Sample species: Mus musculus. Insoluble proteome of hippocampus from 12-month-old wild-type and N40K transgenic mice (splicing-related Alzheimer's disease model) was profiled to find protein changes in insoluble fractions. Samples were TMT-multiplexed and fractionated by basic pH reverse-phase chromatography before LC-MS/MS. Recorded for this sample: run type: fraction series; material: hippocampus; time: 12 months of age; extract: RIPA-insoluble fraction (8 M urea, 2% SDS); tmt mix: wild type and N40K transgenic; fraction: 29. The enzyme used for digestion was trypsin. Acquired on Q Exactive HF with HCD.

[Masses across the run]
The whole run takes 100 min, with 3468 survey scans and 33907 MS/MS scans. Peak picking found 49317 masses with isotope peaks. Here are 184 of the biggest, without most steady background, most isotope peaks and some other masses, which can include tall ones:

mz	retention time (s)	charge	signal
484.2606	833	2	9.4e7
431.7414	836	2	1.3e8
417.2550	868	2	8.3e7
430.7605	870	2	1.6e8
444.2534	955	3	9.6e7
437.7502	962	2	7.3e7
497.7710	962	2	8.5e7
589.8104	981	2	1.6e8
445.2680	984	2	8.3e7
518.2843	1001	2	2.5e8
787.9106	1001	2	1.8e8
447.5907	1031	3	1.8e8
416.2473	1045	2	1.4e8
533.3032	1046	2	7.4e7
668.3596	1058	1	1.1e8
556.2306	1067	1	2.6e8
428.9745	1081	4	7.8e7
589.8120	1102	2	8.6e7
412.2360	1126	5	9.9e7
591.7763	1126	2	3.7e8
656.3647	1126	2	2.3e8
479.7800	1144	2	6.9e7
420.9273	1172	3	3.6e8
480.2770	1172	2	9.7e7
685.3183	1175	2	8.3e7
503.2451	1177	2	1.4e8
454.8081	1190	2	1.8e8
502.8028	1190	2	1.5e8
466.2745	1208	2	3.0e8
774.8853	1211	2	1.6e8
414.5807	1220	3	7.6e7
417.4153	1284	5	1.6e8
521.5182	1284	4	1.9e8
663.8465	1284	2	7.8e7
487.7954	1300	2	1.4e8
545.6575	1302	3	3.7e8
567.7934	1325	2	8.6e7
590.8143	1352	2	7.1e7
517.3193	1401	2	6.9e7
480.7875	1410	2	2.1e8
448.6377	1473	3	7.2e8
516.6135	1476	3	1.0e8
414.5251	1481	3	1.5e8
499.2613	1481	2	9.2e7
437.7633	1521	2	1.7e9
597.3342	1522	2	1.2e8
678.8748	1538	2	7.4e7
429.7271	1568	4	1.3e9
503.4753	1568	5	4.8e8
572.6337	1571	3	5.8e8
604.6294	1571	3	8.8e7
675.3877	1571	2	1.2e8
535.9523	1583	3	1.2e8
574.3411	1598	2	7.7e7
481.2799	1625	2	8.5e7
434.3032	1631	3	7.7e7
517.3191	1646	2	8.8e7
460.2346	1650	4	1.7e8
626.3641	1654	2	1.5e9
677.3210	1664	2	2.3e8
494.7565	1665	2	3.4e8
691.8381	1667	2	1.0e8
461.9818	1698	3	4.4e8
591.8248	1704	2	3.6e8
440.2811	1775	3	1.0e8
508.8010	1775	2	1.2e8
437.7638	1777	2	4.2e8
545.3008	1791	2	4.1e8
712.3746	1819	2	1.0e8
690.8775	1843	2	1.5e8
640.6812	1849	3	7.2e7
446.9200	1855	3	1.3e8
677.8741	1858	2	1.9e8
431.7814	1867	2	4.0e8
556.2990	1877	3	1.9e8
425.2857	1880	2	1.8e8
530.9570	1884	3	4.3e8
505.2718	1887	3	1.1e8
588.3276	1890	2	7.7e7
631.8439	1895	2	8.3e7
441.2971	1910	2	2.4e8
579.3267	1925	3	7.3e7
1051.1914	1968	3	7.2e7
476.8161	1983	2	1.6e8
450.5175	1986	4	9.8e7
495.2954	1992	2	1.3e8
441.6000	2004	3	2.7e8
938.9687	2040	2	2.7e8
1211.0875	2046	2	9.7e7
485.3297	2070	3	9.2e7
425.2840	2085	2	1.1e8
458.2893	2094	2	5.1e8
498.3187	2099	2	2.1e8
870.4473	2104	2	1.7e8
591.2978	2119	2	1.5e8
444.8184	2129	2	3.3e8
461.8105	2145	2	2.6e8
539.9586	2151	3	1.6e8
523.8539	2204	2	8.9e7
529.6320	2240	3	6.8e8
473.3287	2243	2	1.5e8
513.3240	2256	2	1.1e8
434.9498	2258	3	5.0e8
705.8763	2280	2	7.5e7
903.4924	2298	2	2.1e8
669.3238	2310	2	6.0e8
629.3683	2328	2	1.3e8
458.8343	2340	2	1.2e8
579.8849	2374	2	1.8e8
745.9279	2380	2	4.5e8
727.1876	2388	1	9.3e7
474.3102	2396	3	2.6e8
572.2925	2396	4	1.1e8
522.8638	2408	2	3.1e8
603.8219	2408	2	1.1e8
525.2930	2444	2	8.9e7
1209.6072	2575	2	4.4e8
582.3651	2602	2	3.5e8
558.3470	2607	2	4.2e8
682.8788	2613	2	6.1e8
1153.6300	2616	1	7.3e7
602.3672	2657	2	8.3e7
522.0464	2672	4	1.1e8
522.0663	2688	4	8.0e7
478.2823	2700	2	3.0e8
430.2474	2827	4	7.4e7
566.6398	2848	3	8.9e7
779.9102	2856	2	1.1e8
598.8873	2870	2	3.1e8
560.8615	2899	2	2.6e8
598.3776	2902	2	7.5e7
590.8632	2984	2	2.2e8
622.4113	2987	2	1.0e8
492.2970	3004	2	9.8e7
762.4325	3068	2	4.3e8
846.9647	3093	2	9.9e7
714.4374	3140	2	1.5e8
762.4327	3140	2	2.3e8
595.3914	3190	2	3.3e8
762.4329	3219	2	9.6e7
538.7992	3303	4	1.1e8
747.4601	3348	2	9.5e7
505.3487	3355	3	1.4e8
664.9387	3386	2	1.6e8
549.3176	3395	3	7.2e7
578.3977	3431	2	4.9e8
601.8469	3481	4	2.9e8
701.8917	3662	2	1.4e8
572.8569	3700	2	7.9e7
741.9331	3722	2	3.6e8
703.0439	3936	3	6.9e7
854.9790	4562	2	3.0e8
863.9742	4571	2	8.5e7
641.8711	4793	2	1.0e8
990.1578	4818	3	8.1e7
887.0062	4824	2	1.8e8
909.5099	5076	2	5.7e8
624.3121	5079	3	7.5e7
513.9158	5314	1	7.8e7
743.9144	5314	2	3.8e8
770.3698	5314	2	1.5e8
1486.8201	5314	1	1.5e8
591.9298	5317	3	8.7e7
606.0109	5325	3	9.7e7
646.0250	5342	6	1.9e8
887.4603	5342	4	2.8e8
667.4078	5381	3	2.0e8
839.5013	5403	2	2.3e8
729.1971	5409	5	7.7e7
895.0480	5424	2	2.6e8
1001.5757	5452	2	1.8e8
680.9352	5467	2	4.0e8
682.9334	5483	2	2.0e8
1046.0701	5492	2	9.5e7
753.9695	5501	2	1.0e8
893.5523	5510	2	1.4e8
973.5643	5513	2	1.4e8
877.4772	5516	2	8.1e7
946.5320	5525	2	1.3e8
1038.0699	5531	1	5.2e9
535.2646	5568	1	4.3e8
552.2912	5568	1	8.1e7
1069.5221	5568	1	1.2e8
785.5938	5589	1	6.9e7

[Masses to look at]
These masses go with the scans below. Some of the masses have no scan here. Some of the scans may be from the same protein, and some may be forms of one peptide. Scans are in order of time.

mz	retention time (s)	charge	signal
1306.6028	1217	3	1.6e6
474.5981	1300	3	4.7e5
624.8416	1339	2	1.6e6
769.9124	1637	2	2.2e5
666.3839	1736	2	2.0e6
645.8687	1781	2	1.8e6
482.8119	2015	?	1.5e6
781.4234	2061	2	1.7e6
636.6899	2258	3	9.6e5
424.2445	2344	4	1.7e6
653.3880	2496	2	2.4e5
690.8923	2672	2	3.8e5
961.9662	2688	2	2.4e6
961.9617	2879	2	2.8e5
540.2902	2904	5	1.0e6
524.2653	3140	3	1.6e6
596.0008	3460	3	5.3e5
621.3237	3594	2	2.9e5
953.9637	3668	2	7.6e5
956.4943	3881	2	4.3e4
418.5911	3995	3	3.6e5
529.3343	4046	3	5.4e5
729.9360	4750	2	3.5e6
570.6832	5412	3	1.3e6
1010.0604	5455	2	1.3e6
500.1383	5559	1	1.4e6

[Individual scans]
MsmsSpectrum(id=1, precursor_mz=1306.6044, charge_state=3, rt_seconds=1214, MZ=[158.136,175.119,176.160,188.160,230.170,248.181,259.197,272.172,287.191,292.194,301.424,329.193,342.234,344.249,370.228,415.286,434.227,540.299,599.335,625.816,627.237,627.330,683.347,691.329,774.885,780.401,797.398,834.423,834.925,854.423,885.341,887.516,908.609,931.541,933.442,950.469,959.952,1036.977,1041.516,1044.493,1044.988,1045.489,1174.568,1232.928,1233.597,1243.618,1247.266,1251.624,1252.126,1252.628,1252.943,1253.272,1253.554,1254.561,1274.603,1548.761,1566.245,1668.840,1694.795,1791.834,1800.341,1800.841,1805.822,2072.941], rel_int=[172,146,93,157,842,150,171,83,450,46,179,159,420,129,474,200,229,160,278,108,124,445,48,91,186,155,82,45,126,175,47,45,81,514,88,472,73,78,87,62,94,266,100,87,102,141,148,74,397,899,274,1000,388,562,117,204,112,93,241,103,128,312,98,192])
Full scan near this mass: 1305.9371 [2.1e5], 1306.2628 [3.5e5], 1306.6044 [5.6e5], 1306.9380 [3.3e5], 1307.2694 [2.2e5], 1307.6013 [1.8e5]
Fragment ions: no ion series assigned
Call: unassigned

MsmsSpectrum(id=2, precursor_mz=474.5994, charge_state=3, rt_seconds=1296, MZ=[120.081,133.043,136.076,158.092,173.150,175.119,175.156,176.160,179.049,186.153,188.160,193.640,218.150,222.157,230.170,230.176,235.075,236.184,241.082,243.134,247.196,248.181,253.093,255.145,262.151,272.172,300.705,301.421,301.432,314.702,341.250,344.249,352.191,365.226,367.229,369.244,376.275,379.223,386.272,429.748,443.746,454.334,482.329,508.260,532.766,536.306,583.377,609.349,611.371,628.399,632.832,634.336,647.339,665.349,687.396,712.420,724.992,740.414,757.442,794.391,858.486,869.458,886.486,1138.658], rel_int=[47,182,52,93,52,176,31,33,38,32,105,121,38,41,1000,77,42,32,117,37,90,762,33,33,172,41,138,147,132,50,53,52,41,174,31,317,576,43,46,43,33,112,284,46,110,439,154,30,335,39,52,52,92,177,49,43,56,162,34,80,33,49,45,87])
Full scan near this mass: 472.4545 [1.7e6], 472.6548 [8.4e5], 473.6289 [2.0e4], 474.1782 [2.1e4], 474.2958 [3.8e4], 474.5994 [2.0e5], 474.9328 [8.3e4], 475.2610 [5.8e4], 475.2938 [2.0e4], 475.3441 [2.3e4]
Fragment ions: y1 376.28; y2 536.31; y3 665.35; y4 794.39; b1 386.27; b1++ 193.64; b3 628.40; b3++ 314.70; b4 757.44; b4++ 379.22; b5 886.49; b5++ 443.75; y3-H2O 647.34; b2-NH3 482.33; b3-NH3 611.37; b4-NH3 740.41; b5-NH3 869.46; a5 858.49; immonium C(cam) 133.04; whole tag 230.17
Call: [TMT6plex]-RLEEEC[Carbamidomethyl]K[TMT6plex]
Chance of being right: 0.99
From: Actin filament-associated protein 1 (Afap1, Q80YS6)

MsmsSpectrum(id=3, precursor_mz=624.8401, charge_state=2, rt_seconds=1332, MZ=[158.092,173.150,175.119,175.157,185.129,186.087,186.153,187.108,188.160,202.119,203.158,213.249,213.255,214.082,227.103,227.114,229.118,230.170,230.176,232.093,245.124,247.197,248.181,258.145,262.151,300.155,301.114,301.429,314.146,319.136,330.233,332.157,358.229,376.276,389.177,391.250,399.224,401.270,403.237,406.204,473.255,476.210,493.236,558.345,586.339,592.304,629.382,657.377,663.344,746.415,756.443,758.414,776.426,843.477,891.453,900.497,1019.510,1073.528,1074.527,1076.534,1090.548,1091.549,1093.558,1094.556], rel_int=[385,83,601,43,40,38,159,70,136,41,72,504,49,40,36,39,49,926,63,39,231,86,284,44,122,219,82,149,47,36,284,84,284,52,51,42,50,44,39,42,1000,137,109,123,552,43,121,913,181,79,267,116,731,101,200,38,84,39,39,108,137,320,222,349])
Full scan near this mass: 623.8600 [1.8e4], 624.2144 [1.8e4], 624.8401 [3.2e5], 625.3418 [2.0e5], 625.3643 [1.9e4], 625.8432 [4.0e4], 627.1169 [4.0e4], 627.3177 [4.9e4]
Fragment ions: y1 175.12; y2 262.15; y4 406.20; y5 493.24; y6 592.30; y7 663.34; y8 776.43; y9 891.45; b1 358.23; b2 473.26; b3 586.34; b4 657.38; b5 756.44; b6 843.48; b7 900.50; y1-NH3 158.09; y2-NH3 245.12; y3-NH3 332.16; y4-NH3 389.18; y5-NH3 476.21; y8-H2O 758.41; a1 330.23; a3 558.35; a4 629.38; int. LA 185.13; int. VS 187.11; int. SGS-H2O 214.08; int. DL 229.12; int. SGS 232.09; int. AVS 258.15; int. DLA 300.16; int. DLAV 399.22; whole tag 230.17
Call: [TMT6plex]-QDLAVSGSSR
Chance of being right: 0.99
From: Centrosomal protein of 131 kDa (Cep131, Q62036)

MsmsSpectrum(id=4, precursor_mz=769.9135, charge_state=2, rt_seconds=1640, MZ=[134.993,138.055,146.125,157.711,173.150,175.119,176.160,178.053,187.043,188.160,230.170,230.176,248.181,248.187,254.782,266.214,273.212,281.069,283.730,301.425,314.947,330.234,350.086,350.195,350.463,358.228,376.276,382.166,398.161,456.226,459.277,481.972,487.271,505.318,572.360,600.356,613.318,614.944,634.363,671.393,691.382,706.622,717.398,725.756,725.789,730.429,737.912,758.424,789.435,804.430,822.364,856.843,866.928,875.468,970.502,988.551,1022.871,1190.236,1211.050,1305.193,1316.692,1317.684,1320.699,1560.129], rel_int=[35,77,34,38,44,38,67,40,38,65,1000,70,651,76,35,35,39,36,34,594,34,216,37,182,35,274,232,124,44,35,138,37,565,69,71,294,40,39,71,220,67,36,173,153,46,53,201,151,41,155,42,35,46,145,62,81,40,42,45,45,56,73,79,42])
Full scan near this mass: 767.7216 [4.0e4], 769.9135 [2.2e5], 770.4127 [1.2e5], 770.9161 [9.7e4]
Fragment ions: y1 376.28; y2 505.32; y3 634.36; b1 358.23; b2 487.27; b3 600.36; b4 671.39; b5 758.42; y4-CH4SO 717.40; y5-CH4SO 804.43; y6-CH4SO 875.47; y7-CH4SO 988.55; b7-CH4SO 970.50; a1 330.23; a2 459.28; a3 572.36; a5 730.43; precursor-CH4SO++ 737.91; whole tag 230.17
Call: [TMT6plex]-QELASM[Oxidation]EEK[TMT6plex]
Chance of being right: 0.99
From: Transmembrane and coiled-coil domains protein 1 (Tmcc1, Q69ZZ6) (or a close relative)

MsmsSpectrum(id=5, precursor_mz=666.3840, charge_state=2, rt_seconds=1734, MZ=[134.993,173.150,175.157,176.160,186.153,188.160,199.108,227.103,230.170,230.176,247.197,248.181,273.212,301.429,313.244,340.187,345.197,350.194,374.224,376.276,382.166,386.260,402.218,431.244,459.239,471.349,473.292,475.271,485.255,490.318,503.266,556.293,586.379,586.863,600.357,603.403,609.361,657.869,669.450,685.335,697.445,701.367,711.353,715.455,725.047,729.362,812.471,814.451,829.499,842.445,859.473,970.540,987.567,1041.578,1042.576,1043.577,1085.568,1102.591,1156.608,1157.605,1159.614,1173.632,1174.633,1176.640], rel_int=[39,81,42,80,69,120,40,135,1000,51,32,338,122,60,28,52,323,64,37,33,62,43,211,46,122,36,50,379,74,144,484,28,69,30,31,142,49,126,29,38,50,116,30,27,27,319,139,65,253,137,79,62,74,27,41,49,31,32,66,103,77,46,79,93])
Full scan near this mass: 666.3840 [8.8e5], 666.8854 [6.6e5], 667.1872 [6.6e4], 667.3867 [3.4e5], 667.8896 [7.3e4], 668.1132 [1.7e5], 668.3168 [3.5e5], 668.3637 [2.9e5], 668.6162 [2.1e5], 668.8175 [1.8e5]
Fragment ions: y2 490.32; y3 603.40; y5 829.50; y7 987.57; b1 345.20; b2 402.22; b3 503.27; b5 729.36; b6 842.45; b7++ 600.36; y2-NH3 473.29; y3-NH3 586.38; y5-NH3 812.47; y7-NH3 970.54; b3-H2O 485.26; b5-H2O 711.35; a2 374.22; a3 475.27; a5 701.37; a6 814.45; precursor-NH3++ 657.87; int. TP 199.11; int. PE 227.10; int. PEL 340.19; int. LK[TMT6plex] 471.35; int. PELK[TMT6plex] 697.45; whole tag 230.17
Call: [TMT6plex]-DGTPELK[TMT6plex]N
Chance of being right: 0.99
From: Predicted gene, 19935 (Gm19935, A0A1B0GSF9)

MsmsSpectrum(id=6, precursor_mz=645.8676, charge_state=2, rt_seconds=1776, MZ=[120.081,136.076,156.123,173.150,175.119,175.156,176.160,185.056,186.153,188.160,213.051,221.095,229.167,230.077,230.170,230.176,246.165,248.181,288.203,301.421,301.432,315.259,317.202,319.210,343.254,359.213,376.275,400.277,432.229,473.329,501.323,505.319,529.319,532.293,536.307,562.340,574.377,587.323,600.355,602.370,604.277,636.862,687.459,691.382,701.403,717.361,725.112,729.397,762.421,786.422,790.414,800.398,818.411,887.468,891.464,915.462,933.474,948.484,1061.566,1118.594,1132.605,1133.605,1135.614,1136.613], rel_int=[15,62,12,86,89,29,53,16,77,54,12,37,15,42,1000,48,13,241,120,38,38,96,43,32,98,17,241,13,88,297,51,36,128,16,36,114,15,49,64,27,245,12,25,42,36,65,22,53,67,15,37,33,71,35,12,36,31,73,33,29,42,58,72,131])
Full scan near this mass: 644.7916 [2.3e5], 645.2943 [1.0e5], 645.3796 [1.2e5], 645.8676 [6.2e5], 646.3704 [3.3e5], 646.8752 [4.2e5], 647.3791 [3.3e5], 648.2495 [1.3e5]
Fragment ions: y1 376.28; y2 505.32; y3 562.34; y4 691.38; y5 762.42; y6 891.46; y7 948.48; b1 343.25; b2 400.28; b3 529.32; b4 600.36; b5 729.40; b6 786.42; b7 915.46; a1 315.26; a3 501.32; a5 701.40; a7 887.47; precursor-H2O++ 636.86; whole tag 230.17
Call: [TMT6plex]-LGEAEGEK[TMT6plex]
Chance of being right: 0.99
From: Centrosomal protein of 131 kDa (Cep131, Q62036)

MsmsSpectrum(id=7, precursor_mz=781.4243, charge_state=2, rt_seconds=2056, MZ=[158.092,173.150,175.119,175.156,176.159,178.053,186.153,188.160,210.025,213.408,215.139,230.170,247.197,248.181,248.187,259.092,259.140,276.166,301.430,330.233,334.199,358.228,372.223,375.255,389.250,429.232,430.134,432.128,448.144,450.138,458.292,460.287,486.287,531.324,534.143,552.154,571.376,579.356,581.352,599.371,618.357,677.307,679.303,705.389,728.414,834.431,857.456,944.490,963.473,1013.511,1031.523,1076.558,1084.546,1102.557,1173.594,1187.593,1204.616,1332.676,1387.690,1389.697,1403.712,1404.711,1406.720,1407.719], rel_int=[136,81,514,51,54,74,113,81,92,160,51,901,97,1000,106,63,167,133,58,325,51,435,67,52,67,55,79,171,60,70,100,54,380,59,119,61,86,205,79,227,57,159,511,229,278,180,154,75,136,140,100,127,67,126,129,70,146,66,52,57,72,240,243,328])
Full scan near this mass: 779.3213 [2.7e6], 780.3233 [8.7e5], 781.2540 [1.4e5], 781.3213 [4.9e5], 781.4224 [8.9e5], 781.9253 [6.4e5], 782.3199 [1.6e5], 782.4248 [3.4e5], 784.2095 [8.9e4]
Fragment ions: y1 175.12; y2 276.17; y3 389.25; y4 460.29; y5 531.32; y6 618.36; y7 705.39; y8 834.43; y9 963.47; y10 1076.56; y11 1204.62; b1 358.23; b2 486.29; b3 599.37; b4 728.41; b5 857.46; b6 944.49; b7 1031.52; b8 1102.56; b9 1173.59; y1-NH3 158.09; y2-NH3 259.14; y3-NH3 372.22; y11-NH3 1187.59; b7-H2O 1013.51; b8-H2O 1084.55; a1 330.23; a2 458.29; a3 571.38; int. LT 215.14; int. EE 259.09; whole tag 230.17
Call: [TMT6plex]-QQLEESSAALTR
Chance of being right: 0.99
From: Centrosomal protein of 131 kDa (Cep131, Q62036)

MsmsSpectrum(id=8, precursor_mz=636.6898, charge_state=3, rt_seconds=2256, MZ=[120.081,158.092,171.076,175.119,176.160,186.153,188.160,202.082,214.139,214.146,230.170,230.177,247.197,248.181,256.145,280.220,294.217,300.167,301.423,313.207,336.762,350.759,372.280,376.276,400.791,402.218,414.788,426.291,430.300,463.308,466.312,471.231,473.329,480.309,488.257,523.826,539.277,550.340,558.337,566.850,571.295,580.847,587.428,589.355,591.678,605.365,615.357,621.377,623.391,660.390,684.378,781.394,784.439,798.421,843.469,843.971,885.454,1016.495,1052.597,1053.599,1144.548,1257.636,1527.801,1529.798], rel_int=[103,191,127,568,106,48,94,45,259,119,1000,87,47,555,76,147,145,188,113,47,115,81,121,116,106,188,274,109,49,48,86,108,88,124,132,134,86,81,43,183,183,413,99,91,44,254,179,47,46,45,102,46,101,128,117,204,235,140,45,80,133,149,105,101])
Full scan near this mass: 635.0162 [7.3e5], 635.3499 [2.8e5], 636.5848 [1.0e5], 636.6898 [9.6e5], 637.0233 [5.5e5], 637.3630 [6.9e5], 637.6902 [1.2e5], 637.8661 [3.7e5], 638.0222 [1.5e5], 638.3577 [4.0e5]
Fragment ions: y1 175.12; y4 488.26; b1 587.43; b1++ 294.22; b2++ 350.76; b3++ 414.79; b4++ 480.31; b5++ 523.83; b6++ 580.85; y1-NH3 158.09; y4-NH3 471.23; y5-CH4SO 571.30; y6-CH4SO 684.38; y7-CH4SO 798.42; y8-CH4SO 885.45; y9-CH4SO 1016.50; y10-CH4SO 1144.55; y11-CH4SO 1257.64; precursor-CH4SO+++ 615.36; whole tag 230.17
Call: [TMT6plex]-K[TMT6plex]IQMSNLM[Oxidation]NQAR
Chance of being right: 0.99
From: V-type proton ATPase subunit E 1 (Atp6v1e1, P50518)

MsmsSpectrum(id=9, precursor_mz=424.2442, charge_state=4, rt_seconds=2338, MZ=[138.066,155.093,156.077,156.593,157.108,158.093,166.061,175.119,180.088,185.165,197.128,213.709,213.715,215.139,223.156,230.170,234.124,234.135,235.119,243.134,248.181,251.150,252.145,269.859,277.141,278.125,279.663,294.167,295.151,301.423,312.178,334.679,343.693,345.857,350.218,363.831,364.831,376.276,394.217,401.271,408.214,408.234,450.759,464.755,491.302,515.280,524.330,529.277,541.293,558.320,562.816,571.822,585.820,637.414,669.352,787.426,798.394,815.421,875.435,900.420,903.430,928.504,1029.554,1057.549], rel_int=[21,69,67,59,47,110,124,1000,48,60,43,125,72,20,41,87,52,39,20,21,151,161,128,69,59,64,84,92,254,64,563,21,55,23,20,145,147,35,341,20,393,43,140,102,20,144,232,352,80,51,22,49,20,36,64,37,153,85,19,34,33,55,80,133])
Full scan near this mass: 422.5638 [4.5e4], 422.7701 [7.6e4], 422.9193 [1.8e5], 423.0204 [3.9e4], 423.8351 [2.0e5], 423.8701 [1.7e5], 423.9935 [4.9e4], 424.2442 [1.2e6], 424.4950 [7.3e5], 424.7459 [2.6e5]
Fragment ions: y1 175.12; y2 312.18; y2++ 156.59; y4 524.33; y5 637.41; b3 558.32; b3++ 279.66; b4++ 343.69; b5 815.42; b5++ 408.21; b6 928.50; b6++ 464.76; b7 1057.55; b7++ 529.28; b8++ 585.82; y1-H2O 157.11; y1-NH3 158.09; y2-H2O 294.17; y2-NH3 295.15; y3-NH3 408.23; b3-NH3 541.29; b4-NH3 669.35; b5-NH3 798.39; a5 787.43; a7 1029.55; int. EI-CO 215.14; int. IH-CO 223.16; int. EI 243.13; int. IH 251.15; int. VIH 350.22; whole tag 230.17
Call: [TMT6plex]-GRDQEIELVIHR
Chance of being right: 0.99
From: Centrosomal protein of 131 kDa (Cep131, Q62036)

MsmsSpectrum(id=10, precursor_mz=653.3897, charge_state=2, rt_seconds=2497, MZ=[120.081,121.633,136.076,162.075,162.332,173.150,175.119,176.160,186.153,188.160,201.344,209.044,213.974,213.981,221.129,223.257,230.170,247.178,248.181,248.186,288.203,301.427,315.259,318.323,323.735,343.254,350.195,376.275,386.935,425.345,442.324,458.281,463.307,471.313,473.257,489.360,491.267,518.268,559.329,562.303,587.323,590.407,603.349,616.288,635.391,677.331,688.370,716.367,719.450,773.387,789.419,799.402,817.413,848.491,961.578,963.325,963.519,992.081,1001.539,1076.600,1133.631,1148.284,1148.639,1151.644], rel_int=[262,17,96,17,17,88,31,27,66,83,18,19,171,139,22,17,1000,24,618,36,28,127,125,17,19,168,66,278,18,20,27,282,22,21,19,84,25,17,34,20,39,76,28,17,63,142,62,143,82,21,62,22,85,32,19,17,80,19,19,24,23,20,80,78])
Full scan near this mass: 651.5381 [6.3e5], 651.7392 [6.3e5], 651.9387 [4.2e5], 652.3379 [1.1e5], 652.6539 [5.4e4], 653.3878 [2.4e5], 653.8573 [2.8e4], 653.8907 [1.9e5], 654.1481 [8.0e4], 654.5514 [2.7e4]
Fragment ions: y1 376.28; y2 489.36; y3 590.41; y4 719.45; y5 848.49; y6 963.52; b1 343.25; b2 458.28; b3 587.32; b4 716.37; b5 817.41; y6-H2O++ 473.26; b5-H2O 799.40; a1 315.26; a3 559.33; a4 688.37; a5 789.42; whole tag 230.17
Call: [TMT6plex]-LDEETIK[TMT6plex]
Chance of being right: 0.99
From: N-terminal EF-hand calcium-binding protein 3 (Necab3, Q9D6J4)

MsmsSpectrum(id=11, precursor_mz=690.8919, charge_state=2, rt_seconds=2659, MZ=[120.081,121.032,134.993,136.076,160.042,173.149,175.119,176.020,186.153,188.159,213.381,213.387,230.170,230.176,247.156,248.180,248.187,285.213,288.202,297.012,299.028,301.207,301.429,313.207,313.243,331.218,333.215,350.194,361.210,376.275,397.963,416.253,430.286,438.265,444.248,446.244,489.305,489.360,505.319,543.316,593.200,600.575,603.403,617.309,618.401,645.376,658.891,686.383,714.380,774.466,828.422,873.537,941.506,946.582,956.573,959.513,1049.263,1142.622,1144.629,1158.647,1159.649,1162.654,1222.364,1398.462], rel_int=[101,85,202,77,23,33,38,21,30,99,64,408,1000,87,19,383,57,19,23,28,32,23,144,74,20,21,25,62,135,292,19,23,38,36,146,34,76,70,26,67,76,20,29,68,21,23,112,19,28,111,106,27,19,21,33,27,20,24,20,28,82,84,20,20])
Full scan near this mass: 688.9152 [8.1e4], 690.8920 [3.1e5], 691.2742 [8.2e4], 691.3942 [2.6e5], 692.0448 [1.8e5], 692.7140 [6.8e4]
Fragment ions: y1 376.28; y2 489.36; y3 603.40; y5 774.47; y6 873.54; b1 361.21; y7-CH4SO 956.57; b2-CH4SO 444.25; b3-CH4SO 543.32; b5-CH4SO 714.38; b6-CH4SO 828.42; b7-CH4SO 941.51; a1 333.22; precursor-CH4SO++ 658.89; whole tag 230.17
Call: [TMT6plex]-MM[Oxidation]VGNNLK[TMT6plex]
Chance of being right: 0.90
From: Calcineurin subunit B type 1 (Ppp3r1, Q63810) (or a close relative)

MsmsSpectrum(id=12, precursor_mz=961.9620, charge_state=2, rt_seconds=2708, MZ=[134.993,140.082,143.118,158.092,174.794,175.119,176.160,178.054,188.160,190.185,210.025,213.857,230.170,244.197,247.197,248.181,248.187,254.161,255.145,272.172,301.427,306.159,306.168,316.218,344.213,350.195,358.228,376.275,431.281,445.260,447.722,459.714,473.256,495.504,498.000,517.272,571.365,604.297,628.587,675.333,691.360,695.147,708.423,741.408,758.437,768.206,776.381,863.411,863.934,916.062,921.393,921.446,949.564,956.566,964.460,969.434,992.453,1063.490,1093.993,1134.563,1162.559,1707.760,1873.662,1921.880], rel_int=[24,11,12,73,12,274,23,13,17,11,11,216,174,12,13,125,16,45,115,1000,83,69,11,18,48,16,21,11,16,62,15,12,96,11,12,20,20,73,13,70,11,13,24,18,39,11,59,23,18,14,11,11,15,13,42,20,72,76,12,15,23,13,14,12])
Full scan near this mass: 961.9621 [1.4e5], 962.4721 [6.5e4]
Fragment ions: y1 175.12; y2 272.17; b1 344.21; b2 473.26; b3 604.30; b4 675.33; b5 776.38; b6 863.41; b7 992.45; b8 1063.49; b9 1162.56; y1-NH3 158.09; y2-H2O 254.16; y2-NH3 255.15; a1 316.22; a2 445.26; a7 964.46; a9 1134.56; whole tag 230.17
Call: [TMT6plex]-NEMATSEAVM[Oxidation]GLGDPR
Chance of being right: 0.99
From: Gamma-aminobutyric acid receptor subunit beta-2 (Gabrb2, P63137)

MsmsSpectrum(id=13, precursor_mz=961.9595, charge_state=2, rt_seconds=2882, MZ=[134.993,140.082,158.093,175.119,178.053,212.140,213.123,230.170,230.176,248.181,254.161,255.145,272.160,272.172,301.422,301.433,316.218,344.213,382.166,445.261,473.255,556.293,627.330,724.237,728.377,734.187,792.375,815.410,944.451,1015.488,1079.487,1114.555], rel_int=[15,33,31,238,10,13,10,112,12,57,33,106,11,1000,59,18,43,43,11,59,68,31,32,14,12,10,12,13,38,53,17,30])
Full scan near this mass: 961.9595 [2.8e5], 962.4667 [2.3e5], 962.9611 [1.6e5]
The same precursor as scan 12, but 3 min later. A modification may sit on another residue here, which would move the fragments between the two sites. Shared peaks include that scan's b1, b2, y1 and y2.
Fragment ions: y1 175.12; y2 272.17; b1 344.21; b2 473.26; b5 792.38; b8 1079.49; y1-NH3 158.09; y2-H2O 254.16; y2-NH3 255.15; b3-CH4SO 556.29; b4-CH4SO 627.33; b5-CH4SO 728.38; b6-CH4SO 815.41; b7-CH4SO 944.45; b8-CH4SO 1015.49; b9-CH4SO 1114.56; a1 316.22; a2 445.26; whole tag 230.17
Call: [TMT6plex]-NEM[Oxidation]ATSEAVMGLGDPR
Chance of being right: 0.90
From: Gamma-aminobutyric acid receptor subunit beta-2 (Gabrb2, P63137)

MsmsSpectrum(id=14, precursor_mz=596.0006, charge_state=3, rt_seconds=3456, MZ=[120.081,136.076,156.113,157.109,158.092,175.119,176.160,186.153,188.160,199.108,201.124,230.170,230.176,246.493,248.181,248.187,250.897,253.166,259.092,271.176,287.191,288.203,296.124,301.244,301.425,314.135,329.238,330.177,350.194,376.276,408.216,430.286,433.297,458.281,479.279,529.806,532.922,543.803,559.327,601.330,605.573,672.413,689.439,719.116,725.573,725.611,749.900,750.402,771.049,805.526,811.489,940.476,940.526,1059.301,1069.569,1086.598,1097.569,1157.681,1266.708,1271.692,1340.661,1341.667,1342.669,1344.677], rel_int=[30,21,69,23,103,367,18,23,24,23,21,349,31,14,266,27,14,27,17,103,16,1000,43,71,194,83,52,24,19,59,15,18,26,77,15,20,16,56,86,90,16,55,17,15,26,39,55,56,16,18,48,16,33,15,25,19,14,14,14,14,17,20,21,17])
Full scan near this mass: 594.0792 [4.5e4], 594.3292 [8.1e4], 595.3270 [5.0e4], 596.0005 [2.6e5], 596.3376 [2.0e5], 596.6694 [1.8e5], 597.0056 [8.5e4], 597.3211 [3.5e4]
Fragment ions: y1 175.12; y2 288.20; y5 601.33; b1 329.24; b2 458.28; b3 559.33; b4 672.41; b6++ 479.28; b7 1086.60; b7++ 543.80; b11++ 749.90; y1-H2O 157.11; y1-NH3 158.09; y2-NH3 271.18; y8-H2O 940.48; b5-NH3 811.49; b6-NH3 940.53; b7-NH3 1069.57; a1 301.24; a2 430.29; int. PT 199.11; int. EE 259.09; int. PTD-H2O 296.12; int. PTD 314.14; whole tag 230.17; b11++ isotope 750.40
Call: [TMT6plex]-VETLREEVPTDLR
Chance of being right: 0.99
From: BSD domain-containing protein 1 (Bsdc1, Q80Y55)

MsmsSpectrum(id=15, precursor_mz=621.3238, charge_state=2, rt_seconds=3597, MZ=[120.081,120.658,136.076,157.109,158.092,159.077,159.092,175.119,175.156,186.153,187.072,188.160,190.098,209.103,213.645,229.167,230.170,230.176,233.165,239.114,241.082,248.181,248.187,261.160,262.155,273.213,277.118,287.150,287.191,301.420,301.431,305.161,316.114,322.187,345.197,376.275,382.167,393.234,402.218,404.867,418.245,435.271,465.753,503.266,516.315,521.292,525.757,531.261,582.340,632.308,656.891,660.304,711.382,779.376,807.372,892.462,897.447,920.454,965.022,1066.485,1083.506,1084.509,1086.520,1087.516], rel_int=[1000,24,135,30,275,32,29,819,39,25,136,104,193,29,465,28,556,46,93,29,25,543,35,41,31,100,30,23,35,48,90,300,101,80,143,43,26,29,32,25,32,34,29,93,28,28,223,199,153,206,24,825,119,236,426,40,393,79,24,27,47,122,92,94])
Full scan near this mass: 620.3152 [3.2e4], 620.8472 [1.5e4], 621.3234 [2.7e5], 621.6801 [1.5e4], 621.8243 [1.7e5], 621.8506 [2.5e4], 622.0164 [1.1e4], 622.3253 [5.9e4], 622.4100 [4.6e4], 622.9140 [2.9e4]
Fragment ions: y1 175.12; y2 322.19; y3 435.27; y4 582.34; y5 711.38; y7 897.45; b1 345.20; b2 402.22; b3 531.26; b4 660.30; b5 807.37; b6 920.45; y1-H2O 157.11; y1-NH3 158.09; y2-NH3 305.16; y3-NH3 418.25; a3 503.27; a4 632.31; a5 779.38; a6 892.46; int. GE-CO 159.08; int. GE 187.07; int. FL-CO 233.17; int. FL 261.16; int. EF 277.12; int. GEE 316.11; immonium F 120.08; whole tag 230.17
Call: [TMT6plex]-DGEEFLFR
Chance of being right: 0.99
From: TBC1 domain family, member 14 (Tbc1d14, G3UVU5) (or a close relative)

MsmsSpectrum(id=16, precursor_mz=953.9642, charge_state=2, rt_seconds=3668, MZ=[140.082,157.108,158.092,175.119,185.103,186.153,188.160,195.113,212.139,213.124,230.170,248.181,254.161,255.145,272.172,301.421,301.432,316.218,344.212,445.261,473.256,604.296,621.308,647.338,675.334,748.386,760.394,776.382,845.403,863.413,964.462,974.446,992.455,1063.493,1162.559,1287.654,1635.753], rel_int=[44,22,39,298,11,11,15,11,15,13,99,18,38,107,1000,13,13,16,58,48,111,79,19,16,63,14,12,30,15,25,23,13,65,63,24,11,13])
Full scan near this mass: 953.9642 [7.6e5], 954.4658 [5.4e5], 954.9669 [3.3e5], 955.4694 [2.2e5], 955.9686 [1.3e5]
Against scan 13, the neutral mass is about 15.99 Da lighter. The peaks in common include scan 13's b1, b2, y1 and y2. Moved by the same mass: scan 13's b5 to 776.38, b8 to 1063.49.
Fragment ions: y1 175.12; y2 272.17; b1 344.21; b2 473.26; b3 604.30; b4 675.33; b5 776.38; b6 863.41; b7 992.46; b8 1063.49; b9 1162.56; b14 1635.75; y1-H2O 157.11; y1-NH3 158.09; y2-H2O 254.16; y2-NH3 255.15; b6-H2O 845.40; b7-H2O 974.45; a1 316.22; a2 445.26; a4 647.34; a5 748.39; a7 964.46; whole tag 230.17
Call: [TMT6plex]-NEMATSEAVMGLGDPR
Chance of being right: 0.99
From: Gamma-aminobutyric acid receptor subunit beta-2 (Gabrb2, P63137)

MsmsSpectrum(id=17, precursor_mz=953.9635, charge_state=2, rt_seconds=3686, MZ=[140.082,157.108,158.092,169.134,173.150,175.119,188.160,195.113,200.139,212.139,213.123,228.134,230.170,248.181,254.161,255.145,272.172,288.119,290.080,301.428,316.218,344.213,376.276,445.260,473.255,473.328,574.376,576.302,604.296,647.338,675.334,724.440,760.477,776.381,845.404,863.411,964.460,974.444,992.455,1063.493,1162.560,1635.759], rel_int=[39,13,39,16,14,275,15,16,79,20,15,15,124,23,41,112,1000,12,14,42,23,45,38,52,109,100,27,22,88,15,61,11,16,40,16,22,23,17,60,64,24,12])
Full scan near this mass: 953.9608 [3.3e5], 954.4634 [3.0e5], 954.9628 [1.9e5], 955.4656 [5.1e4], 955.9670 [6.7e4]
The same precursor as scan 16 and at about the same time. Recurring here: scan 16's b5, b6, b7, b8, b9, b14, y1 and y2.
Fragment ions: y1 175.12; y2 272.17; b1 344.21; b2 473.26; b3 604.30; b4 675.33; b5 776.38; b6 863.41; b7 992.46; b8 1063.49; b9 1162.56; b14 1635.76; y1-H2O 157.11; y1-NH3 158.09; y2-H2O 254.16; y2-NH3 255.15; b6-H2O 845.40; b7-H2O 974.44; a1 316.22; a2 445.26; a3 576.30; a4 647.34; a7 964.46; int. GLG 228.13; int. SEA 288.12; whole tag 230.17
Call: [TMT6plex]-NEMATSEAVMGLGDPR
Chance of being right: 0.99
From: Gamma-aminobutyric acid receptor subunit beta-2 (Gabrb2, P63137)

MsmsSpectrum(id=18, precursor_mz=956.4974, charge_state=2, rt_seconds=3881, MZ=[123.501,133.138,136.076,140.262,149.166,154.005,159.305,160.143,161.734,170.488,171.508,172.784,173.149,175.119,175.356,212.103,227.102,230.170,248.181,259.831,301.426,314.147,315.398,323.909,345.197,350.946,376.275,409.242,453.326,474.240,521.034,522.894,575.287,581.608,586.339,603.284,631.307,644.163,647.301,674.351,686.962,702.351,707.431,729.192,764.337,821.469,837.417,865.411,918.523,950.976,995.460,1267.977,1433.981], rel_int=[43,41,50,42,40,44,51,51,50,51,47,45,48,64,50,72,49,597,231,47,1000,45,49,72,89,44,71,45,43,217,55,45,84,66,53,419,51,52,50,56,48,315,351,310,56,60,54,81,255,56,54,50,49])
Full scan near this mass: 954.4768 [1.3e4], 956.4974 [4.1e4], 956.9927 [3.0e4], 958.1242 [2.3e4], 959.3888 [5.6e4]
Fragment ions: y1 376.28; y4 707.43; y5 821.47; y6 918.52; b1 345.20; b2 474.24; b3 603.28; b4 702.35; b5 865.41; a3 575.29; a4 674.35; a5 837.42; immonium Y 136.08; whole tag 230.17
Call: [TMT6plex]-DEEVYEPNPFSK[TMT6plex]
Chance of being right: 0.90
From: Muscular LMNA-interacting protein (Mlip, Q5FW52)

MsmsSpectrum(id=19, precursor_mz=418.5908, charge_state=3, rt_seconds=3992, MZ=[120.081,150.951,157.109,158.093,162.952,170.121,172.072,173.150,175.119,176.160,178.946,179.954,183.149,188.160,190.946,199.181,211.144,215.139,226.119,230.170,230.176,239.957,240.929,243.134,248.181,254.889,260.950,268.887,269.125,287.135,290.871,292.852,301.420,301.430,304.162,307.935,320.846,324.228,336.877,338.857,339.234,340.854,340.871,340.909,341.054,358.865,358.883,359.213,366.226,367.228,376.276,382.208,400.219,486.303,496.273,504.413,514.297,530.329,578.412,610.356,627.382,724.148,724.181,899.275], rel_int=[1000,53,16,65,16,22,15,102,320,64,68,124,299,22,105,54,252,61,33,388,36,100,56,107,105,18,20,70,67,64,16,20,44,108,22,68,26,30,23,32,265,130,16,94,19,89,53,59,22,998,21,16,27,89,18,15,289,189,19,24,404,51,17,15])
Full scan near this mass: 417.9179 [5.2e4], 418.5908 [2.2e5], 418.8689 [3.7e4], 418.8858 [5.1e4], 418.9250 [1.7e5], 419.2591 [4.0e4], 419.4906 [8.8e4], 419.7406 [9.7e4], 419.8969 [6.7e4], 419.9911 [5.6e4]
Fragment ions: y1 175.12; y2 304.16; y4 530.33; b1 367.23; b2 514.30; b3 627.38; y1-H2O 157.11; y1-NH3 158.09; y2-NH3 287.14; y3-NH3 400.22; y5-NH3 610.36; a1 339.23; a2 486.30; int. LP-CO 183.15; int. LP 211.14; int. LE-CO 215.14; int. LE 243.13; int. LPL 324.23; immonium F 120.08; whole tag 230.17
Call: [TMT6plex]-HFLPLLER
Chance of being right: 0.98
From: Coiled-coil and C2 domain-containing protein 2A (Cc2d2a, Q8CFW7)

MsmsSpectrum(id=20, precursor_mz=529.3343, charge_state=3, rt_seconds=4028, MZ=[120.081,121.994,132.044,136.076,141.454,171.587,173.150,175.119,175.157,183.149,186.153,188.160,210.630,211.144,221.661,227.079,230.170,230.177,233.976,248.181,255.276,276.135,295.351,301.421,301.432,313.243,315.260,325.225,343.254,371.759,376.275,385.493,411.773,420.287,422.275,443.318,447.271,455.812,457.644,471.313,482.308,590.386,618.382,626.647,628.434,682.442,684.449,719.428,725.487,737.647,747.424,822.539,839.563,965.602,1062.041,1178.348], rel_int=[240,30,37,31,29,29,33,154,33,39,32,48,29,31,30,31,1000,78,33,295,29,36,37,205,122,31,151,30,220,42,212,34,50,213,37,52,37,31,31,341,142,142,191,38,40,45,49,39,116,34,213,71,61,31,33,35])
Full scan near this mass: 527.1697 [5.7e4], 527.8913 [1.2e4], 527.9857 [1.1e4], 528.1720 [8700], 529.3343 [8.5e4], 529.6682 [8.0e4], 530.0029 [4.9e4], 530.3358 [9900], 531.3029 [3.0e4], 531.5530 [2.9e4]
Fragment ions: y1 376.28; y4++ 371.76; y5 839.56; y5++ 420.29; b1 343.25; b2 471.31; b3 618.38; b4 747.42; y3-NH3 628.43; y4-NH3 725.49; y5-NH3 822.54; y5-NH3++ 411.77; a1 315.26; a2 443.32; a3 590.39; a4 719.43; int. PL-CO 183.15; int. PL 211.14; int. QF 276.14; immonium F 120.08; whole tag 230.17
Call: [TMT6plex]-LQFEPPLRK[TMT6plex]
Chance of being right: 0.99
From: Mitogen-activated protein kinase kinase kinase kinase 5 (Map4k5, Q8BPM2)

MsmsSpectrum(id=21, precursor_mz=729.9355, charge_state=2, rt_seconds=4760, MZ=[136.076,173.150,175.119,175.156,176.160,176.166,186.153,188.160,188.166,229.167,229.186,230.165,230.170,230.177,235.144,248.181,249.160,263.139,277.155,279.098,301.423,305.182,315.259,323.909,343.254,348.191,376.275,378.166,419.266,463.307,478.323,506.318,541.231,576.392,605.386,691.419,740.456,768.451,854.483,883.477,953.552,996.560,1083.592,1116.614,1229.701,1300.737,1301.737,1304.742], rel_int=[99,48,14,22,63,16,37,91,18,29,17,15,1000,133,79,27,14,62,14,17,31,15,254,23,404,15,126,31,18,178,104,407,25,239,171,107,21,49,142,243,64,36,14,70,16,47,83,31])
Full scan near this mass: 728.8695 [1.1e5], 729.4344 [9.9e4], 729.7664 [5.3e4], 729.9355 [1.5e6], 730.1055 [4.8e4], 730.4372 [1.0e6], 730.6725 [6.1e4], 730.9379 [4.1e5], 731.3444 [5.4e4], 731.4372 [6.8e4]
Fragment ions: y1 376.28; y2 463.31; y3 576.39; y4 691.42; y5 854.48; y6 953.55; y7 1116.61; b1 343.25; b2 506.32; b3 605.39; b4 768.45; b5 883.48; b6 996.56; b7 1083.59; a1 315.26; a2 478.32; a4 740.46; int. YV-CO 235.14; int. YV 263.14; int. YD 279.10; int. VYD 378.17; int. YVYD 541.23; immonium Y 136.08; whole tag 230.17
Call: [TMT6plex]-LYVYDLSK[TMT6plex]
Chance of being right: 0.99
From: Desumoylating isopeptidase 1 (Desi1, Q9CQT7)

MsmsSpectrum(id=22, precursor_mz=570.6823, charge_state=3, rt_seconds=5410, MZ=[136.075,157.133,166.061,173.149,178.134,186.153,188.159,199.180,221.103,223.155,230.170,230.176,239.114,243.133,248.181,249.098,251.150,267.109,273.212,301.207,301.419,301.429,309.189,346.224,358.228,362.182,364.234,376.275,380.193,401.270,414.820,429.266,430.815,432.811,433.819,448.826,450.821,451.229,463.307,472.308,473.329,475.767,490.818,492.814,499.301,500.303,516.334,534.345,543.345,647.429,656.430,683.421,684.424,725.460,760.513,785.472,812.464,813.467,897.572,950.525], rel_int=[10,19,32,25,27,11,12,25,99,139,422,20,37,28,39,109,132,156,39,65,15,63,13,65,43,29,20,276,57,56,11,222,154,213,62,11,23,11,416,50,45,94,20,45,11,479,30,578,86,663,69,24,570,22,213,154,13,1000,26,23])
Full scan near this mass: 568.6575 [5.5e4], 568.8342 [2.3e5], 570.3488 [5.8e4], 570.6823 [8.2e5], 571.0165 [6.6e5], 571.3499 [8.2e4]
Fragment ions: y1 376.28; y2 463.31; y3 534.35; y4 647.43; y5 760.51; y6 897.57; b1 301.21; b2 358.23; b3 429.27; b4 500.30; b6 684.42; b7 813.47; b8 950.53; b8++ 475.77; y2-H2O++ 223.16; y3-H2O 516.33; a1 273.21; a3 401.27; a4 472.31; a6 656.43; a7 785.47; int. EH-CO 239.11; int. LE 243.13; int. EH-H2O 249.10; int. HL 251.15; int. EH 267.11; int. LEH-H2O 362.18; int. HLL 364.23; int. LEH 380.19; int. ALEH 451.23; whole tag 230.17
Call: [TMT6plex]-AGAAALEHLLASK[TMT6plex]
Chance of being right: 0.99
From: Centrosomal protein of 131 kDa (Cep131, Q62036)

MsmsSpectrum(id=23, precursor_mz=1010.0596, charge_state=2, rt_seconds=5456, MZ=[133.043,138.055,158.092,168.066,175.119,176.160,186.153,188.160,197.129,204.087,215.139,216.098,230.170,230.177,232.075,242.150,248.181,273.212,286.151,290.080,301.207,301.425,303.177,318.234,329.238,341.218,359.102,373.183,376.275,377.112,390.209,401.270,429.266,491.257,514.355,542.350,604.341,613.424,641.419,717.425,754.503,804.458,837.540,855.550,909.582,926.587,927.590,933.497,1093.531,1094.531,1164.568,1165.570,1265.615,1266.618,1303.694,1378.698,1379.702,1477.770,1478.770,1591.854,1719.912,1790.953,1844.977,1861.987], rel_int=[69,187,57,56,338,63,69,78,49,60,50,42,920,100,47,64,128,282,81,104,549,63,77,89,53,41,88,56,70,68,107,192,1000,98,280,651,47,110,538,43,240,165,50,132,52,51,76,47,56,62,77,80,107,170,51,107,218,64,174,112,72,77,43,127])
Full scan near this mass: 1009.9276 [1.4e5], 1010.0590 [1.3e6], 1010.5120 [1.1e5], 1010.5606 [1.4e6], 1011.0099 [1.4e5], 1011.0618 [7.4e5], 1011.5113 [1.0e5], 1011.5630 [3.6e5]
Fragment ions: y1 175.12; y2 303.18; y3 390.21; y4 491.26; y5 604.34; y6 717.43; y7 804.46; y8 933.50; y9 1093.53; y10 1164.57; y11 1265.62; y12 1378.70; y13 1477.77; b1 301.21; b2 429.27; b3 542.35; b4 641.42; b5 754.50; b6 855.55; b7 926.59; y1-NH3 158.09; y2-NH3 286.15; y3-NH3 373.18; b6-H2O 837.54; a1 273.21; a2 401.27; a3 514.36; a4 613.42; int. LT-H2O 197.13; int. LT 215.14; int. SQ 216.10; int. AC[Carbamidomethyl] 232.08; int. QL 242.15; int. C[Carbamidomethyl]E 290.08; int. QLV 341.22; int. C[Carbamidomethyl]ES-H2O 359.10; int. C[Carbamidomethyl]ES 377.11; immonium C(cam) 133.04; whole tag 230.17; y9 isotope 1094.53; y10 isotope 1165.57
Call: [TMT6plex]-AQLVLTAC[Carbamidomethyl]ESLLTSQR
Chance of being right: 0.99
From: Inverted formin-2 (Inf2, Q0GNC1)

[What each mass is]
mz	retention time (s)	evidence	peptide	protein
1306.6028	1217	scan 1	unassigned	-
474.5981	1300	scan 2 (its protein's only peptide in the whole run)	[TMT6plex]-RLEEEC[Carbamidomethyl]K[TMT6plex]	Afap1 (rests on one peptide)
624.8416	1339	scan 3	[TMT6plex]-QDLAVSGSSR	Cep131
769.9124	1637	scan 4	[TMT6plex]-QELASM[Oxidation]EEK[TMT6plex]	Tmcc1 (or a close relative)
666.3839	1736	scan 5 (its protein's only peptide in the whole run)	[TMT6plex]-DGTPELK[TMT6plex]N	Predicted gene, 19935 (A0A1B0GSF9) (rests on one peptide)
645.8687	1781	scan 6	[TMT6plex]-LGEAEGEK[TMT6plex]	Cep131
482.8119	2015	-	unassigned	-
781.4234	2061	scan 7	[TMT6plex]-QQLEESSAALTR	Cep131
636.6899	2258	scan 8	[TMT6plex]-K[TMT6plex]IQMSNLM[Oxidation]NQAR	Atp6v1e1
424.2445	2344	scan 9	[TMT6plex]-GRDQEIELVIHR	Cep131
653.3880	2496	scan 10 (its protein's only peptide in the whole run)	[TMT6plex]-LDEETIK[TMT6plex]	Necab3 (rests on one peptide)
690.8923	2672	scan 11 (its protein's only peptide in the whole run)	[TMT6plex]-MM[Oxidation]VGNNLK[TMT6plex]	Ppp3r1 (or a close relative) (rests on one peptide)
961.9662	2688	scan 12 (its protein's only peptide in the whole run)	[TMT6plex]-NEMATSEAVM[Oxidation]GLGDPR	Gabrb2 (rests on one peptide)
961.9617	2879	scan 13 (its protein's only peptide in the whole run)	[TMT6plex]-NEM[Oxidation]ATSEAVMGLGDPR	Gabrb2 (rests on one peptide)
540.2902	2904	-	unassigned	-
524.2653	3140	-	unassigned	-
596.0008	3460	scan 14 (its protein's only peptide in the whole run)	[TMT6plex]-VETLREEVPTDLR	Bsdc1 (rests on one peptide)
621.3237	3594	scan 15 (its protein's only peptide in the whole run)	[TMT6plex]-DGEEFLFR	Tbc1d14 (or a close relative) (rests on one peptide)
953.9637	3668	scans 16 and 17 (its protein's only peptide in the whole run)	[TMT6plex]-NEMATSEAVMGLGDPR	Gabrb2 (rests on one peptide)
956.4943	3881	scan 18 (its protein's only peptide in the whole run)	[TMT6plex]-DEEVYEPNPFSK[TMT6plex]	Mlip (rests on one peptide)
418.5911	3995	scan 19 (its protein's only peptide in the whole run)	[TMT6plex]-HFLPLLER	Cc2d2a (rests on one peptide)
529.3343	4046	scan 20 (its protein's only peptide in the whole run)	[TMT6plex]-LQFEPPLRK[TMT6plex]	Map4k5 (rests on one peptide)
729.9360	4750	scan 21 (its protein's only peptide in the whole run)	[TMT6plex]-LYVYDLSK[TMT6plex]	Desi1 (rests on one peptide)
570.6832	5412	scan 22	[TMT6plex]-AGAAALEHLLASK[TMT6plex]	Cep131
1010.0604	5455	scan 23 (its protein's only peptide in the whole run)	[TMT6plex]-AQLVLTAC[Carbamidomethyl]ESLLTSQR	Inf2 (rests on one peptide)
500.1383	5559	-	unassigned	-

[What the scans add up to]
- Scans 3, 6, 7, 9 and 22: 5 peptides of Centrosomal protein of 131 kDa (Cep131, Q62036). These scans cover residues 282-294, 424-433, 800-811, 872-883 and 935-942 of its 1060 residues.